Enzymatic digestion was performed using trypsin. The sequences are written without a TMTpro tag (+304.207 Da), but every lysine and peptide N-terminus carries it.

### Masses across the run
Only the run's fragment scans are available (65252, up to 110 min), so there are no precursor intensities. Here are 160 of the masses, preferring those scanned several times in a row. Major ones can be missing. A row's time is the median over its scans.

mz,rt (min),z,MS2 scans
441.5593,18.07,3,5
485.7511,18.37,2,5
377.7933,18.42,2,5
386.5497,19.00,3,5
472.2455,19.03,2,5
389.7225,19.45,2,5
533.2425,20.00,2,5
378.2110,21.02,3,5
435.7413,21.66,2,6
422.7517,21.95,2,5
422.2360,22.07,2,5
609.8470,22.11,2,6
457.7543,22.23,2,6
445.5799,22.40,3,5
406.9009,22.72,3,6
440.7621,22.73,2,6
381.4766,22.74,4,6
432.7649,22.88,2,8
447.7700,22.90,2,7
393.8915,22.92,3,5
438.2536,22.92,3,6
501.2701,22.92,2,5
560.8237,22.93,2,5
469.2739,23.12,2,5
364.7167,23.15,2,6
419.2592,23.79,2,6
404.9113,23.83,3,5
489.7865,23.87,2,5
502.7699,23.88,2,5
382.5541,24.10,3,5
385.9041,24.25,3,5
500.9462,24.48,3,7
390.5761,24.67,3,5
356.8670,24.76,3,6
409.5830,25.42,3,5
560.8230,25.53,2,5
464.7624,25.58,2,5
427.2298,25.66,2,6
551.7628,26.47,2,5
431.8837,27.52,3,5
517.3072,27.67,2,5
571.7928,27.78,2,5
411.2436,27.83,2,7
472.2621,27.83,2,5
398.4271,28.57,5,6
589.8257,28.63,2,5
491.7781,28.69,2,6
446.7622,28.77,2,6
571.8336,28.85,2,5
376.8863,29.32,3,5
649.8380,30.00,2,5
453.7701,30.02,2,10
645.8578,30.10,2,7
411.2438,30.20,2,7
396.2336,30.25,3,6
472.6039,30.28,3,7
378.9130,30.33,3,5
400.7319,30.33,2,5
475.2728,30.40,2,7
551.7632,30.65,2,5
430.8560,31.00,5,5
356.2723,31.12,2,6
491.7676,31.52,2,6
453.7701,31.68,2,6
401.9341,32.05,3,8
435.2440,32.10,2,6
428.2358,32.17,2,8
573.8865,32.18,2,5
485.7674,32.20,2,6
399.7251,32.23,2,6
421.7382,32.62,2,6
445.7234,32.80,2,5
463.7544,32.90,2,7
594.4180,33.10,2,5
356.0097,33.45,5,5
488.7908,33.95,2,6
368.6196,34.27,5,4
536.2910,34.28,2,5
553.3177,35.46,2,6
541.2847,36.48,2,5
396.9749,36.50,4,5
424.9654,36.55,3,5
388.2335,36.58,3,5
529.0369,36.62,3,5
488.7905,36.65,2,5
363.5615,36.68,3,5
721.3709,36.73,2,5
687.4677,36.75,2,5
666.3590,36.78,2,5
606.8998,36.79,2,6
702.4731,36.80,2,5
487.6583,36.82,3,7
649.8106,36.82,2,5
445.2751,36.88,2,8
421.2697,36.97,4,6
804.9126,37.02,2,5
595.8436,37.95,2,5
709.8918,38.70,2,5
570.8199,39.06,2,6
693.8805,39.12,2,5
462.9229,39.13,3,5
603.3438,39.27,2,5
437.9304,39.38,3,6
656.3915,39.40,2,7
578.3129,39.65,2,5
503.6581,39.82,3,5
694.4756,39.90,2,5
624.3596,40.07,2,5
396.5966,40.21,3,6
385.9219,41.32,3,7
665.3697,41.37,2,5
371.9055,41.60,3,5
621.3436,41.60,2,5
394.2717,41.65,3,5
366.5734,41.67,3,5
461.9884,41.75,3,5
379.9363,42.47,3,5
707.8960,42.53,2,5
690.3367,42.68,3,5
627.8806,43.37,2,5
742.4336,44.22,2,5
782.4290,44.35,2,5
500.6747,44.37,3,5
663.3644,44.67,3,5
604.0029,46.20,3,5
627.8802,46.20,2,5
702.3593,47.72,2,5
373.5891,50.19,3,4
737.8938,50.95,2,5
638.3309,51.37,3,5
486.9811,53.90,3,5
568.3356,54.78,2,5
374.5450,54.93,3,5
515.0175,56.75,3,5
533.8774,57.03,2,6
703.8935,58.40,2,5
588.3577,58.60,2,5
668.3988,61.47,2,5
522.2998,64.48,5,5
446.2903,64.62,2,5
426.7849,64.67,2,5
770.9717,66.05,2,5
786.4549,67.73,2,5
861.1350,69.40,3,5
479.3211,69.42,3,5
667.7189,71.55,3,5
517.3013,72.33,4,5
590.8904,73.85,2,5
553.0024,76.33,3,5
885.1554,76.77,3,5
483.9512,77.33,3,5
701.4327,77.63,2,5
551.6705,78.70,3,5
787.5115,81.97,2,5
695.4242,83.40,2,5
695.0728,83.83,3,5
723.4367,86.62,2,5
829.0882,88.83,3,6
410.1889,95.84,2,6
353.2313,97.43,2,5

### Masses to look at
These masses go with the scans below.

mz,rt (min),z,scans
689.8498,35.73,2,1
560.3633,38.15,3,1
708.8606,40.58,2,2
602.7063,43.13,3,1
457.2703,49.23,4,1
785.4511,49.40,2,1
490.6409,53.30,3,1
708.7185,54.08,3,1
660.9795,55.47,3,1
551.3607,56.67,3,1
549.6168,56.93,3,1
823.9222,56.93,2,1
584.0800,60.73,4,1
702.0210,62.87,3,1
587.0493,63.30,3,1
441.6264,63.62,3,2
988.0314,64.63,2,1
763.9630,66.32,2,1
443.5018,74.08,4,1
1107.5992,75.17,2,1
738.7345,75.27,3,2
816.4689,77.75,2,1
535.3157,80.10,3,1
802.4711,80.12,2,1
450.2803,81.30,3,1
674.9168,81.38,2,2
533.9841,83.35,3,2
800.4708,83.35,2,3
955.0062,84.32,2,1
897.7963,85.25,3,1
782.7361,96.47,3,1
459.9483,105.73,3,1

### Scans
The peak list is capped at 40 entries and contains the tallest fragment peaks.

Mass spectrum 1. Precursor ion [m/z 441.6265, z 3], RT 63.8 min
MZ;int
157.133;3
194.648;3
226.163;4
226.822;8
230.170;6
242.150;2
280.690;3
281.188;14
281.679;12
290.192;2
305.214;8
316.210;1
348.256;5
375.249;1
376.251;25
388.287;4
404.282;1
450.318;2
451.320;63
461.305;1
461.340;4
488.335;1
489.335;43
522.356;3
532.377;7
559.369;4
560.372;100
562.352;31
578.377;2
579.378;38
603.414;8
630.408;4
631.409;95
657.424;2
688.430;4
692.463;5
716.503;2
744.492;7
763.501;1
Possible peptides:
  ALAALQK (90%)
Ion assignments:
226.163 → y1^2
242.150 → LQ internal
281.679 → y2-NH3^2
290.192 → y2^2
305.214 → tag ion
348.256 → a1
376.251 → b1
451.320 → y1
461.340 → a2
489.335 → b2
532.377 → a3
560.372 → b3
562.352 → y2-NH3
579.378 → y2
603.414 → a4
631.409 → b4
692.463 → y3
716.503 → a5
744.492 → b5
763.501 → y4

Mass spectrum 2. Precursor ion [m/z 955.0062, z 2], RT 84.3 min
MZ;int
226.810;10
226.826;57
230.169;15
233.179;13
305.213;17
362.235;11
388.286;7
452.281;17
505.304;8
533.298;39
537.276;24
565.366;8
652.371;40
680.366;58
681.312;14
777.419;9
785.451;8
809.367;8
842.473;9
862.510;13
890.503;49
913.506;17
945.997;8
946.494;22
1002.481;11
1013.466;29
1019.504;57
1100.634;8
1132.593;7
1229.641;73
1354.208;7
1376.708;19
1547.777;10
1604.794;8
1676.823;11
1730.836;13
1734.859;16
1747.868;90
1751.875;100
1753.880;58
Possible peptides:
  GGNFPLPLQFNNMR (99%)
Ion assignments:
305.213 → tag ion
362.235 → b1
452.281 → LPLQ internal
505.304 → a3
533.298 → b3
652.371 → a4
680.366 → b4
681.312 → y5
777.419 → b5
809.367 → y6
862.510 → a6
890.503 → b6
945.997 → p-H2O^2
946.494 → p-NH3^2
1002.481 → y8-NH3
1019.504 → y8
1100.634 → b8
1132.593 → y9
1229.641 → y10
1376.708 → y11
1547.777 → y13

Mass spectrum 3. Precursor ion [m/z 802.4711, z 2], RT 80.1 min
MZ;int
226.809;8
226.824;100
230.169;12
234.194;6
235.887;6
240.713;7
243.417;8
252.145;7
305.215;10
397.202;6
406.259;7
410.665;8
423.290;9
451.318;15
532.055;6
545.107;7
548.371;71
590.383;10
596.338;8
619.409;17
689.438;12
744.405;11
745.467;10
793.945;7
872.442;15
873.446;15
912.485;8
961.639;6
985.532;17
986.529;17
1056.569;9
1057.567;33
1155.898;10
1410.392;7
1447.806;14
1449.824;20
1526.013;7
Possible peptides:
  TW[+3.9949]FELAPK (90%)
Ion assignments:
305.215 → tag ion
406.259 → b1
451.318 → y1
548.371 → y2
596.338 → b2
619.409 → y3
793.945 → p-NH3^2
872.442 → b4
873.446 → b4 isotope
985.532 → b5
986.529 → b5 isotope
1056.569 → b6

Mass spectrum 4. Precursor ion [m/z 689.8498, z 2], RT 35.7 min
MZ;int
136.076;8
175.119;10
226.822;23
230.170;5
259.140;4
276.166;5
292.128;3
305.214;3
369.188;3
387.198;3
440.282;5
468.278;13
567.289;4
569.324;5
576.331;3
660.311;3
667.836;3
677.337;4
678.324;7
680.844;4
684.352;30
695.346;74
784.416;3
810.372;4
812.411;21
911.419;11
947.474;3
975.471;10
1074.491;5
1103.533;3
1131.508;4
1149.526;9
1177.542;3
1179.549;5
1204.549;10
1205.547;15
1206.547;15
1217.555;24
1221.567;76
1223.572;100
Possible peptides:
  YTDQYQTR (99%)
Ion assignments:
136.076 → Imm-Y
175.119 → y1
259.140 → y2-NH3
276.166 → y2
292.128 → QY internal
305.214 → tag ion
387.198 → y3-NH3
440.282 → a1
468.278 → b1
567.289 → y4
569.324 → b2
677.337 → y5-H2O
678.324 → y5-NH3
680.844 → p-H2O^2
684.352 → b3
695.346 → y5
784.416 → a4
810.372 → y6
812.411 → b4
911.419 → y7
947.474 → a5
975.471 → b5
1103.533 → b6

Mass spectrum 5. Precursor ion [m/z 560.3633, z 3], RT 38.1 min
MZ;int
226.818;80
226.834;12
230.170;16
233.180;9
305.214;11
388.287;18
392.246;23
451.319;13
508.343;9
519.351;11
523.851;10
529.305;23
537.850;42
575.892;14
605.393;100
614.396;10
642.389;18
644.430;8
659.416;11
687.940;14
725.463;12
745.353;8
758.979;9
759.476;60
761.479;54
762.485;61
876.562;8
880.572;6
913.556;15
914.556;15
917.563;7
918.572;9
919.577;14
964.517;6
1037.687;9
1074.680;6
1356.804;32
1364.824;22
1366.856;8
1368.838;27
Possible peptides:
  SHLKPGK (99%)
Ion assignments:
305.214 → tag ion
392.246 → b1
451.319 → y1
508.343 → y2
519.351 → y4^2
529.305 → b2
537.850 → b4^2
575.892 → y5^2
605.393 → y3
614.396 → a3
642.389 → b3
1037.687 → y4
1074.680 → b4

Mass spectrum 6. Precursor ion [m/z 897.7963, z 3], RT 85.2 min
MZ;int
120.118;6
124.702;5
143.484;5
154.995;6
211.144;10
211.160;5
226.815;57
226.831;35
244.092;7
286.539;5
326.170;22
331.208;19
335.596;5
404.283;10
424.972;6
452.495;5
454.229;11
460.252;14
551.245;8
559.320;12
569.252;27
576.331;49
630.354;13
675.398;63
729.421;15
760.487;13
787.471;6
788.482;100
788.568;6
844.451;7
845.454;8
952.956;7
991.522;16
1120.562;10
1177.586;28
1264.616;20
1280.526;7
Possible peptides:
  VGDVIPLDQDASGEFDVAVEGVR (99%)
Ion assignments:
211.144 → IP internal
244.092 → DQ internal
326.170 → PLD internal
331.208 → y3
404.283 → b1
454.229 → PLDQ internal
460.252 → y4
559.320 → y5
569.252 → PLDQD internal
576.331 → b3
630.354 → y6
675.398 → b4
729.421 → y7
760.487 → a5
788.482 → b5
844.451 → y8
845.454 → y8 isotope
991.522 → y9
1120.562 → y10
1177.586 → y11
1264.616 → y12

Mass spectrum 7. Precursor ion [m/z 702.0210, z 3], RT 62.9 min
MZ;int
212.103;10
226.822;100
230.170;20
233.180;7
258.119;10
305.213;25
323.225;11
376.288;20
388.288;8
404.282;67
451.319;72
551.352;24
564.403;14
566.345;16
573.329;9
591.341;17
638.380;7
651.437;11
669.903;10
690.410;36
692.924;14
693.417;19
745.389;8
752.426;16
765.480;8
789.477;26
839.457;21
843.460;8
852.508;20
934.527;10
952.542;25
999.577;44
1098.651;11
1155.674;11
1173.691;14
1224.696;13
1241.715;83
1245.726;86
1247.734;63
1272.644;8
Possible peptides:
  NATVVWDDADM[+15.9949]DK (90%)
Ion assignments:
305.213 → tag ion
451.319 → y1
566.345 → y2
573.329 → b3-H2O
591.341 → b3
690.410 → b4
789.477 → b5
Probable co-eluting peptide: VFSNSIK, 2+, precursor 701.93. Ions: b2 551.352, y2 564.403, b3 638.380, y3 651.437, b4 752.426, y4 765.480, b5 839.457, y5 852.508, b6 952.542, y6 999.577

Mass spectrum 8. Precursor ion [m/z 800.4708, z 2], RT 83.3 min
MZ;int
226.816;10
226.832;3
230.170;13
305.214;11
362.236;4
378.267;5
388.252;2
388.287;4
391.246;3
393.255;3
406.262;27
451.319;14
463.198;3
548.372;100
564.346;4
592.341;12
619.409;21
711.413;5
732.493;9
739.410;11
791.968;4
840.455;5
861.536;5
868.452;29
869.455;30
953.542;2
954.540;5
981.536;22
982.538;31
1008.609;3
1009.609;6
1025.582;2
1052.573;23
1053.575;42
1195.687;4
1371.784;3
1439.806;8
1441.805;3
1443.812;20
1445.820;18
Relative to scan 3, this peptide measures about 4.00 Da lighter. Recurring here: that scan's b1, y1, y2 and y3. Shifted by that mass: that scan's b2 to 592.341, b4 to 868.452, b5 to 981.536, b6 to 1052.573.
Possible peptides:
  TWFELAPK (99%)
Ion assignments:
305.214 → tag ion
378.267 → a1
406.262 → b1
451.319 → y1
463.198 → WFE internal
548.372 → y2
564.346 → a2
592.341 → b2
619.409 → y3
711.413 → a3
732.493 → y4
739.410 → b3
840.455 → a4
861.536 → y5
868.452 → b4
869.455 → b4 isotope
953.542 → a5
981.536 → b5
1008.609 → y6
1052.573 → b6

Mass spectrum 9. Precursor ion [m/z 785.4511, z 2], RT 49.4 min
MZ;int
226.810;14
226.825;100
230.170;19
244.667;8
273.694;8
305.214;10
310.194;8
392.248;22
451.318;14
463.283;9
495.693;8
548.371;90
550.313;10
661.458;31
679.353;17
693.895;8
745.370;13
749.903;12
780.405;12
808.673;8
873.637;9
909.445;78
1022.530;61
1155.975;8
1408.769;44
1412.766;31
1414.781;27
Possible peptides:
  SASETELPK (99%)
Ion assignments:
305.214 → tag ion
392.248 → b1
451.318 → y1
463.283 → b2
548.371 → y2
550.313 → b3
661.458 → y3
679.353 → b4
780.405 → b5
909.445 → b6
1022.530 → b7

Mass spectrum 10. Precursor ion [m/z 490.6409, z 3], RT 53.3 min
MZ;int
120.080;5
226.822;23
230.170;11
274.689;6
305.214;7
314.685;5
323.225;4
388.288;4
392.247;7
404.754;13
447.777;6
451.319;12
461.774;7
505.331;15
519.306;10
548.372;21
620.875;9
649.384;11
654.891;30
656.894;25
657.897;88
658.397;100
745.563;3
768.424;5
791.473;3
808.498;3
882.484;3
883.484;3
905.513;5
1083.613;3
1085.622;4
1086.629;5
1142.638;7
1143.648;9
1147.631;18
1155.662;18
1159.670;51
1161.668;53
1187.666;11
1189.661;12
Possible peptides:
  SLFRNPK (99%)
Ion assignments:
120.080 → Imm-F
274.689 → y2^2
305.214 → tag ion
392.247 → b1
404.754 → b4^2
451.319 → y1
461.774 → b5^2
505.331 → b2
548.372 → y2
791.473 → b4-NH3
808.498 → b4
905.513 → b5-NH3

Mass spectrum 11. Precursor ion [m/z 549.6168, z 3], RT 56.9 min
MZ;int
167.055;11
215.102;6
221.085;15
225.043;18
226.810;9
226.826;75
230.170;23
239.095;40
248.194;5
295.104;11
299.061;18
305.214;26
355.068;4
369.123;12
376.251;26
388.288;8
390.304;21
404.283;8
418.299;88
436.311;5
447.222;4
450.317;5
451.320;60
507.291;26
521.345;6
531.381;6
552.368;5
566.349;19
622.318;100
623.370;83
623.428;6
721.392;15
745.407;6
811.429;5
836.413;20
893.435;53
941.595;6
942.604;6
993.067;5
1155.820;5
Possible peptides:
  AMDVDGMGDK (99%)
Ion assignments:
215.102 → DV internal
305.214 → tag ion
376.251 → b1
451.320 → y1
507.291 → b2
566.349 → y2
622.318 → b3
623.370 → y3
721.392 → b4
811.429 → y5
836.413 → b5
893.435 → b6

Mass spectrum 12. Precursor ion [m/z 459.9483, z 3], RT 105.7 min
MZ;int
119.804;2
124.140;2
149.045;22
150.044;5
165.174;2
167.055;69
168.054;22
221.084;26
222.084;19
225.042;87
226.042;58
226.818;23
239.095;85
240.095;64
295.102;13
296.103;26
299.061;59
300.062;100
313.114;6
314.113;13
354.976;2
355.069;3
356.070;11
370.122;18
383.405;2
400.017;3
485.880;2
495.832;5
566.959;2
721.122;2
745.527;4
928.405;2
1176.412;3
Possible peptides: no peptide assigned

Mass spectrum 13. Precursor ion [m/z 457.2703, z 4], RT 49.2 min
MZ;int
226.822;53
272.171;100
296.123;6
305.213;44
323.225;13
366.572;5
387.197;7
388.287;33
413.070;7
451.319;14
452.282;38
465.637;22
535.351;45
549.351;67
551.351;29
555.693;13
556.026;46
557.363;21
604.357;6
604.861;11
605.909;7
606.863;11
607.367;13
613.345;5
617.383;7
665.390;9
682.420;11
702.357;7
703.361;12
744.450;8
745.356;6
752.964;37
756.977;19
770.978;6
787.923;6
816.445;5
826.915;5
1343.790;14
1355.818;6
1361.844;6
Possible peptides: no reliable match

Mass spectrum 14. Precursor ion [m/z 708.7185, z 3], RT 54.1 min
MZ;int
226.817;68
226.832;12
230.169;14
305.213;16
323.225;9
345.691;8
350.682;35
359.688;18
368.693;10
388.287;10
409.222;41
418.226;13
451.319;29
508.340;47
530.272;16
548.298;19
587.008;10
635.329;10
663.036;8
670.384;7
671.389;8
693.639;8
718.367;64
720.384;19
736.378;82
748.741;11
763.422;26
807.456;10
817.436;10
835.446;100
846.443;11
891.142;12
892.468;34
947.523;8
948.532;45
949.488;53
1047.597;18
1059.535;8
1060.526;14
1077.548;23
Possible peptides:
  GADSTVLVQGEN[-17.0265]GTGK (70%)
  something unlisted (30%)
Ion assignments:
305.213 → tag ion
451.319 → y1
508.340 → y2
530.272 → y8-H2O^2
548.298 → b3
635.329 → b4
718.367 → b5-H2O
736.378 → b5
763.422 → y5
807.456 → a6
817.436 → b6-H2O
835.446 → b6
846.443 → y14^2
892.468 → y6
948.532 → b7
949.488 → y7
1047.597 → b8
1059.535 → y8-H2O
1060.526 → y8-NH3
1077.548 → y8

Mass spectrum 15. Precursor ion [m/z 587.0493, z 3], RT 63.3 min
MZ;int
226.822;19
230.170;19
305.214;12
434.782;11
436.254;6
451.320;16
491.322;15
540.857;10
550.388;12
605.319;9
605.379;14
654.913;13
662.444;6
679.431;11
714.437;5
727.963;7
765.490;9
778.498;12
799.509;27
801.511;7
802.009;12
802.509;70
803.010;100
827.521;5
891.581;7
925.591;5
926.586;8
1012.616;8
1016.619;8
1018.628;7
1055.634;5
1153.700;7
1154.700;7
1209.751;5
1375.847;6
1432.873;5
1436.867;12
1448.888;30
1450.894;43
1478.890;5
Possible peptides:
  MKIVEVK (99%)
Ion assignments:
305.214 → tag ion
434.782 → b2^2
436.254 → b1
451.320 → y1
491.322 → b3^2
540.857 → b4^2
550.388 → y2
605.379 → b5^2
654.913 → b6^2
662.444 → y6^2
679.431 → y3
778.498 → y4
891.581 → y5
1209.751 → b5

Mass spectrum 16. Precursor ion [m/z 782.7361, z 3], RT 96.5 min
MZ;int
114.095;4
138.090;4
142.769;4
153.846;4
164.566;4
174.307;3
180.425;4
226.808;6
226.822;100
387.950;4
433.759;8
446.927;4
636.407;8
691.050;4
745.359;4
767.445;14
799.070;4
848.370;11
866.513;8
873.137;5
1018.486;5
Possible peptides:
  AFIMVLDSFGIGATEDAER (90%)
Ion assignments:
636.407 → b3
767.445 → b4
848.370 → y8
866.513 → b5
1018.486 → y10

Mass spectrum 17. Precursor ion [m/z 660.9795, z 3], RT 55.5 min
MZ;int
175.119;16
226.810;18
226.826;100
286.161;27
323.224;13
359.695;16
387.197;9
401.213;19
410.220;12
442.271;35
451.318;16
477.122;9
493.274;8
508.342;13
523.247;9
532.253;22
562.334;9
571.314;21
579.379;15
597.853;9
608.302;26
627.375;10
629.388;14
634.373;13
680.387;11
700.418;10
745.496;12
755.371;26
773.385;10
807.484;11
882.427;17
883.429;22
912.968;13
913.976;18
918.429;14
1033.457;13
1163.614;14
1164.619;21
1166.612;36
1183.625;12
Possible peptides:
  HEFTEDYFSTTGSR (99%)
Ion assignments:
175.119 → y1
286.161 → b2^2
359.695 → b3^2
401.213 → b4-H2O^2
410.220 → b4^2
442.271 → b1
523.247 → b6-H2O^2
532.253 → b6^2
571.314 → b2
608.302 → y6
755.371 → y7
918.429 → y8
1033.457 → y9

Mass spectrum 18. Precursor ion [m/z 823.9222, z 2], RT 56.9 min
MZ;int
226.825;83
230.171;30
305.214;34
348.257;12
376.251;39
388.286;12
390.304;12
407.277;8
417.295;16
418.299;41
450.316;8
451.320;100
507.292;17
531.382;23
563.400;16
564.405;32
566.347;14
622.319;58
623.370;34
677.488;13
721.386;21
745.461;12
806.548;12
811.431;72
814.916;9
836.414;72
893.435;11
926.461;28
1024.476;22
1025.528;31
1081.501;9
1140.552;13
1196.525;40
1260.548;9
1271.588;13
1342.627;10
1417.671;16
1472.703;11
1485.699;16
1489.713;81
Same neutral mass as scan 11, in a different charge state and at about the same time. Recurring here: scan 11's b3, b4, b5, b6, y1, y2, y3 and y5.
Possible peptides:
  AMDVDGMGDK (99%)
Ion assignments:
305.214 → tag ion
348.257 → a1
376.251 → b1
451.320 → y1
507.292 → b2
566.347 → y2
622.319 → b3
623.370 → y3
721.386 → b4
811.431 → y5
814.916 → p-H2O^2
836.414 → b5
893.435 → b6
926.461 → y6
1024.476 → b7
1025.528 → y7
1081.501 → b8
1140.552 → y8
1196.525 → b9
1271.588 → y9

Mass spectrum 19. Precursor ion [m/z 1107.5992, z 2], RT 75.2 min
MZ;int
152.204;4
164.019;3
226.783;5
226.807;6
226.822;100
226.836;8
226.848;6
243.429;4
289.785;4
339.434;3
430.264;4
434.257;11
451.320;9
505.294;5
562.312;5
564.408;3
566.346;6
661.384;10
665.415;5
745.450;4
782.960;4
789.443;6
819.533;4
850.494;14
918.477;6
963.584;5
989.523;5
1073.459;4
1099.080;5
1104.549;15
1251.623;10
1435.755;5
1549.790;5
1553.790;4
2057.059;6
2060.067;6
Possible peptides:
  EAGVQEADFLANVDK (99%)
Ion assignments:
434.257 → b1
451.320 → y1
505.294 → b2
562.312 → b3
566.346 → y2
661.384 → b4
665.415 → y3
789.443 → b5
850.494 → y5
918.477 → b6
963.584 → y6
989.523 → b7
1099.080 → p-NH3^2
1104.549 → b8
1251.623 → b9
1435.755 → b11
1549.790 → b12

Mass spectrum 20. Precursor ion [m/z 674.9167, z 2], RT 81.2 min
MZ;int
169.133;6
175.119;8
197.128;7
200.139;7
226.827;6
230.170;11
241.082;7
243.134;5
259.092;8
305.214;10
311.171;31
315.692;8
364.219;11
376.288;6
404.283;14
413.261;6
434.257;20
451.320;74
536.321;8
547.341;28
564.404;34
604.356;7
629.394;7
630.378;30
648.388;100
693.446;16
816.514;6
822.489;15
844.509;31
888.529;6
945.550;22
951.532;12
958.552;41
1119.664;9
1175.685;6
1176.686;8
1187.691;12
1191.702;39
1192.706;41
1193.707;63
Possible peptides:
  VGPALTFALR (90%)
Ion assignments:
175.119 → y1
305.214 → tag ion
376.288 → a1
404.283 → b1
629.394 → b4
888.529 → y8
945.550 → y9
Probable co-eluting peptide: EITPVNIEEELK, 3+, precursor 674.73. Ions: y1 451.320, b2 547.341, y2 564.404, b3 648.388, y3 693.446, y4 822.489, b5 844.509, y5 951.532, b6 958.552

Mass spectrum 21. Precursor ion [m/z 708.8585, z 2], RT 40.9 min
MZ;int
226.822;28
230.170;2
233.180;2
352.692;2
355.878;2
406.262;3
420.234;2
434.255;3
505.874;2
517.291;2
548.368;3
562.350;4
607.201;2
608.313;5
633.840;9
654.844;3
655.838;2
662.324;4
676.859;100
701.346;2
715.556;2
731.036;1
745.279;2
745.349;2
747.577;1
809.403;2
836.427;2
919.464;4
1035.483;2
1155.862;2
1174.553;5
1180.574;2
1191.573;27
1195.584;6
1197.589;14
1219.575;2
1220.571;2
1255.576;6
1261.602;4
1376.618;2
Possible peptides:
  EM[+15.9949]VEQGTFR (90%)
Ion assignments:
406.262 → a1
434.255 → b1
517.291 → b2-CH4SO
608.313 → y5
676.859 → p-CH4SO^2
809.403 → b4
836.427 → y7
919.464 → b5-H2O

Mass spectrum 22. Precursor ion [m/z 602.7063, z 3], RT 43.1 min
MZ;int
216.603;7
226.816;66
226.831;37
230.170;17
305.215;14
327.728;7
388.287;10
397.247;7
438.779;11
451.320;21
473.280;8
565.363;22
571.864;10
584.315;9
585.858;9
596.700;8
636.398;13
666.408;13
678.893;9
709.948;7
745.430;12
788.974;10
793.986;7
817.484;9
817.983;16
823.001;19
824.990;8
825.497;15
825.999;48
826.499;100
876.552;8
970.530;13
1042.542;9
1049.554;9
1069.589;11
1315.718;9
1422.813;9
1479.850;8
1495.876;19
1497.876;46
Possible peptides:
  KVNGYANK (90%)
Ion assignments:
305.215 → tag ion
451.320 → y1
565.363 → y2
585.858 → b5^2
596.700 → p-H2O^3
636.398 → y3
970.530 → y6
1069.589 → y7

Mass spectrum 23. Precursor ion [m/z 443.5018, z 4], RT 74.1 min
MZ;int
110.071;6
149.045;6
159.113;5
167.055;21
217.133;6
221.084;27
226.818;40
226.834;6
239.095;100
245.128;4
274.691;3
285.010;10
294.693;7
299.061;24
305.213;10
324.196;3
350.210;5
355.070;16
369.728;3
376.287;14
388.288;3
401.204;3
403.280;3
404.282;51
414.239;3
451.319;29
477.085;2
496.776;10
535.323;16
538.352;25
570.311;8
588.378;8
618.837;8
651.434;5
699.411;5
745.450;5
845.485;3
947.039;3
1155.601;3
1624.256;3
Possible peptides:
  VMPFFEQHK (99%)
Ion assignments:
110.071 → Imm-H
294.693 → y2^2
305.213 → tag ion
350.210 → y3-NH3^2
376.287 → a1
404.282 → b1
414.239 → y4-H2O^2
451.319 → y1
496.776 → y5^2
535.323 → b2
570.311 → y6^2
588.378 → y2
618.837 → y7^2
699.411 → y3-NH3
845.485 → y4

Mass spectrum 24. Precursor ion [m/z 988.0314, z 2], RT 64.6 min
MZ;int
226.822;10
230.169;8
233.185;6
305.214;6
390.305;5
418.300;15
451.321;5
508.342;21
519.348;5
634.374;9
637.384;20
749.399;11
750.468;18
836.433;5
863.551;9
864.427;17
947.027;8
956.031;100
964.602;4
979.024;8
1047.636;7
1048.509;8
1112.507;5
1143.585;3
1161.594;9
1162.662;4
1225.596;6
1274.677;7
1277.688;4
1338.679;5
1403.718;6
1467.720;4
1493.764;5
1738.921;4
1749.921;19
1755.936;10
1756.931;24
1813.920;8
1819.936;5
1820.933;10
Possible peptides:
  LTDDDM[+15.9949]TIIEGK (99%)
Ion assignments:
305.214 → tag ion
390.305 → a1
418.300 → b1
451.321 → y1
508.342 → y2
519.348 → b2
634.374 → b3
637.384 → y3
749.399 → b4
750.468 → y4
836.433 → a5
863.551 → y5
864.427 → b5
956.031 → p-CH4SO^2
964.602 → y6
979.024 → p-H2O^2
1047.636 → y7-CH4SO
1048.509 → b7-CH4SO
1112.507 → b7
1161.594 → b8-CH4SO
1162.662 → y8-CH4SO
1225.596 → b8
1274.677 → b9-CH4SO
1277.688 → y9-CH4SO
1338.679 → b9
1403.718 → b10-CH4SO
1467.720 → b10
1493.764 → y11-CH4SO

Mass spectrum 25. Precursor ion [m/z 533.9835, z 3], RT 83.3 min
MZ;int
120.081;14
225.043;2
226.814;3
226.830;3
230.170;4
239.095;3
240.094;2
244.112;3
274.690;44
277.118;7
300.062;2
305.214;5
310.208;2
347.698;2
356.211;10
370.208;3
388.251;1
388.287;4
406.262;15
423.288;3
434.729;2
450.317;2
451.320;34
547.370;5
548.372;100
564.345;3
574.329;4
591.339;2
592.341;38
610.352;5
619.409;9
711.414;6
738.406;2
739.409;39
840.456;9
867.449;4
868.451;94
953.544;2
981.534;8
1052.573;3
Same neutral mass as scan 8, at another charge and at about the same time. The peaks in common include scan 8's b2, b3, b4, b5, b6, y1, y2 and y3.
Possible peptides:
  TWFELAPK (99%)
Ion assignments:
120.081 → Imm-F
274.690 → y2^2
277.118 → FE internal
305.214 → tag ion
310.208 → y3^2
406.262 → b1
451.320 → y1
548.372 → y2
564.345 → a2
574.329 → b2-H2O
592.341 → b2
619.409 → y3
711.414 → a3
739.409 → b3
840.456 → a4
868.451 → b4
953.544 → a5
981.534 → b5
1052.573 → b6

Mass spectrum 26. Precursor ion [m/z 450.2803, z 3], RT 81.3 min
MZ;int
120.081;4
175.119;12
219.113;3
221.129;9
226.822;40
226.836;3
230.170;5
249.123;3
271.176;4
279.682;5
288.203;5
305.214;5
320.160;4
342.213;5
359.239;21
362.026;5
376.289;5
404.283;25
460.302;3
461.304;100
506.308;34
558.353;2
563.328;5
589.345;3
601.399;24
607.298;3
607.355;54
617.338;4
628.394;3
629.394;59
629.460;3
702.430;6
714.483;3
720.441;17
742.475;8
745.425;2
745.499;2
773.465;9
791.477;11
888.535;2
Same neutral mass as scan 20, in a different charge state and at about the same time. Recurring here: that scan's b1, b4, y1 and y8.
Possible peptides:
  VGPALTFALR (99%)
Ion assignments:
120.081 → Imm-F
175.119 → y1
219.113 → FA internal
221.129 → TF-CO internal
249.123 → TF internal
271.176 → y2-NH3
288.203 → y2
305.214 → tag ion
320.160 → TFA internal
342.213 → y3-NH3
359.239 → y3
376.289 → a1
404.283 → b1
461.304 → b2
506.308 → y4
558.353 → b3
589.345 → y5-H2O
601.399 → a4
607.355 → y5
629.394 → b4
702.430 → y6-H2O
714.483 → a5
720.441 → y6
742.475 → b5
773.465 → y7-H2O
791.477 → y7
888.535 → y8

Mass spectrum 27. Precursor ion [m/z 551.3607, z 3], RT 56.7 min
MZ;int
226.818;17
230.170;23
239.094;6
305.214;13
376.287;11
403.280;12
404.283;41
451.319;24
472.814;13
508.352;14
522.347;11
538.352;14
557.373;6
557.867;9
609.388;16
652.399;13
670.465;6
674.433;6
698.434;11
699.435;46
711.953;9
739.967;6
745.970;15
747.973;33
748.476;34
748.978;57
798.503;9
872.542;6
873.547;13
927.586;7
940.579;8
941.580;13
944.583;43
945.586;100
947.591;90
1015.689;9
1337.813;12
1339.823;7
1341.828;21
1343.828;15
Possible peptides:
  RILVTGVASK (90%)
Ion assignments:
305.214 → tag ion
451.319 → y1
472.814 → b6^2
522.347 → b7^2
538.352 → y2
557.373 → b2-NH3
557.867 → b8^2
609.388 → y3
927.586 → b6-NH3
947.591 → y7-H2O

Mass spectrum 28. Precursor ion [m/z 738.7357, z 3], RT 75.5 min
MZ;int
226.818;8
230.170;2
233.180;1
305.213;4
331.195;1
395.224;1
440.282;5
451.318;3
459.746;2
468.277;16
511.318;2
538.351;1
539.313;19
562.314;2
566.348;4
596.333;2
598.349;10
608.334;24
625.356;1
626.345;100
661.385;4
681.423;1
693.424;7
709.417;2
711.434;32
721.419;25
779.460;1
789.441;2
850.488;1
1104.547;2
The same neutral mass as scan 19, at another charge and at about the same time. Recurring here: that scan's b3, b4, b5, b8, y1, y2 and y5.
Possible peptides:
  EAGVQEADFLANVDK (90%)
Ion assignments:
305.213 → tag ion
451.318 → y1
562.314 → b3
566.348 → y2
661.385 → b4
779.460 → y4
789.441 → b5
850.488 → y5
1104.547 → b8

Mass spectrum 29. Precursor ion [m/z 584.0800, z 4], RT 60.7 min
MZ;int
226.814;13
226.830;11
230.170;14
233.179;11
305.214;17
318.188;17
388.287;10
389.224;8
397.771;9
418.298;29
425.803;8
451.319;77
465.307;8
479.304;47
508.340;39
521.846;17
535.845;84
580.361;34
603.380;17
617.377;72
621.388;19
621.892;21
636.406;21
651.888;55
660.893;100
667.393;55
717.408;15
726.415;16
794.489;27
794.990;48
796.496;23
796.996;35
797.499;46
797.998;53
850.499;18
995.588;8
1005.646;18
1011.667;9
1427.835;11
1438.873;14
Possible peptides:
  KGYLYSMSQSEK (99%)
Ion assignments:
305.214 → tag ion
389.224 → y4-H2O^2
397.771 → b2^2
451.319 → y1
479.304 → b3^2
535.845 → b4^2
580.361 → y2
617.377 → b5^2
651.888 → b6-H2O^2
660.893 → b6^2
667.393 → y3
717.408 → b7-H2O^2
726.415 → b7^2

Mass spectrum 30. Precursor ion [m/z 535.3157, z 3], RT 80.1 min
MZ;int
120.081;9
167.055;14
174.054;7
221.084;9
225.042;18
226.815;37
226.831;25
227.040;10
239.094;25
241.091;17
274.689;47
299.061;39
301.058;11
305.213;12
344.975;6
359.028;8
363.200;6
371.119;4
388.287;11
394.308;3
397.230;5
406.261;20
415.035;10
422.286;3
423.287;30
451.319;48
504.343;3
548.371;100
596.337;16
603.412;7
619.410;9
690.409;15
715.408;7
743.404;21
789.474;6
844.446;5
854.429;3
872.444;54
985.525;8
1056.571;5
Same neutral mass as scan 3, at another charge and at about the same time. The peaks in common include that scan's b1, b2, b4, b5, b6, y1, y2 and y3.
Possible peptides:
  TW[+3.9949]FELAPK (90%)
Ion assignments:
120.081 → Imm-F
274.689 → y2^2
305.213 → tag ion
406.261 → b1
451.319 → y1
548.371 → y2
596.337 → b2
619.410 → y3
715.408 → a3
743.404 → b3
844.446 → a4
854.429 → b4-H2O
872.444 → b4
985.525 → b5
1056.571 → b6

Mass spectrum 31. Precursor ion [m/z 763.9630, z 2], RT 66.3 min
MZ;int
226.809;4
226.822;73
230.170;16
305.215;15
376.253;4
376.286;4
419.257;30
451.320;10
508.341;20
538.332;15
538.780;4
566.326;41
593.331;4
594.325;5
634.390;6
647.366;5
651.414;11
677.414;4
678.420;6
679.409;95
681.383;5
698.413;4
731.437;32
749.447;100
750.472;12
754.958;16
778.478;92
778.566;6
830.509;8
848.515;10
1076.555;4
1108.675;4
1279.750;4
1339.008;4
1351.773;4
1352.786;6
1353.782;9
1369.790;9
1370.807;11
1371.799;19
Possible peptides:
  NFLVP[+15.9949]QGK (70%)
  something unlisted (30%)
Ion assignments:
305.215 → tag ion
419.257 → b1
451.320 → y1
508.341 → y2
538.332 → a2
566.326 → b2
651.414 → a3
679.409 → b3
731.437 → y4-H2O
749.447 → y4
754.958 → p-H2O^2
778.478 → b4
848.515 → y5
1108.675 → y7

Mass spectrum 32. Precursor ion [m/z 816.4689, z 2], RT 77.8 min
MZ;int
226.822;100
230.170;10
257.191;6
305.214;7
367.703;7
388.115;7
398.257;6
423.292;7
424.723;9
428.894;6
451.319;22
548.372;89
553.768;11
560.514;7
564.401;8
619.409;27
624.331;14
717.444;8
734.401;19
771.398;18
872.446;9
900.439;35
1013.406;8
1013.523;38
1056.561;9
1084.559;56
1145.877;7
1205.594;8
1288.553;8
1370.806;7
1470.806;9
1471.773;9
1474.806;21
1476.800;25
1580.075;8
Against scan 25, the neutral mass is about 31.99 Da heavier. Recurring here: scan 25's y1, y2 and y3. Moved by the same mass: scan 25's b2 to 624.331, b3 to 771.398, b4 to 900.439, b5 to 1013.523, b6 to 1084.559.
Possible peptides:
  TW[+31.9898]FELAPK (90%)
Ion assignments:
305.214 → tag ion
451.319 → y1
548.372 → y2
619.409 → y3
624.331 → b2
771.398 → b3
872.446 → a4
900.439 → b4
1013.523 → b5
1056.561 → a6
1084.559 → b6

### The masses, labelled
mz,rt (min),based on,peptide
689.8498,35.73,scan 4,YTDQYQTR
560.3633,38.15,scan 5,SHLKPGK
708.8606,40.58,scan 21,EM[+15.9949]VEQGTFR
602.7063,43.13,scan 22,KVNGYANK
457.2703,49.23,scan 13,no label
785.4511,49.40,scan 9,SASETELPK
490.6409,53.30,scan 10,SLFRNPK
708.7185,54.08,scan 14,GADSTVLVQGEN[-17.0265]GTGK (uncertain)
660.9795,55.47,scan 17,HEFTEDYFSTTGSR
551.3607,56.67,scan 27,RILVTGVASK
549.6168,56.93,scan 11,AMDVDGMGDK
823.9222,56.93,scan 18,AMDVDGMGDK
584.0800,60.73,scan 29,KGYLYSMSQSEK
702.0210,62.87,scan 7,NATVVWDDADM[+15.9949]DK
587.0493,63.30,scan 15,MKIVEVK
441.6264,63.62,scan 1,ALAALQK
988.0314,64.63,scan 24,LTDDDM[+15.9949]TIIEGK
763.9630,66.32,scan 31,NFLVP[+15.9949]QGK (uncertain)
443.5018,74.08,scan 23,VMPFFEQHK
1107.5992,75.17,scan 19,EAGVQEADFLANVDK
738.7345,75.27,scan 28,EAGVQEADFLANVDK
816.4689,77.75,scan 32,TW[+31.9898]FELAPK
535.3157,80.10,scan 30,TW[+3.9949]FELAPK
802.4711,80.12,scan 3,TW[+3.9949]FELAPK
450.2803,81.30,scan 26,VGPALTFALR
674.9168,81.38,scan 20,VGPALTFALR
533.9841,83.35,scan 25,TWFELAPK
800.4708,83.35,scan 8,TWFELAPK
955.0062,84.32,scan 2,GGNFPLPLQFNNMR
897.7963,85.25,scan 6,VGDVIPLDQDASGEFDVAVEGVR
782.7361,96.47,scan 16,AFIMVLDSFGIGATEDAER
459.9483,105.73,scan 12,no label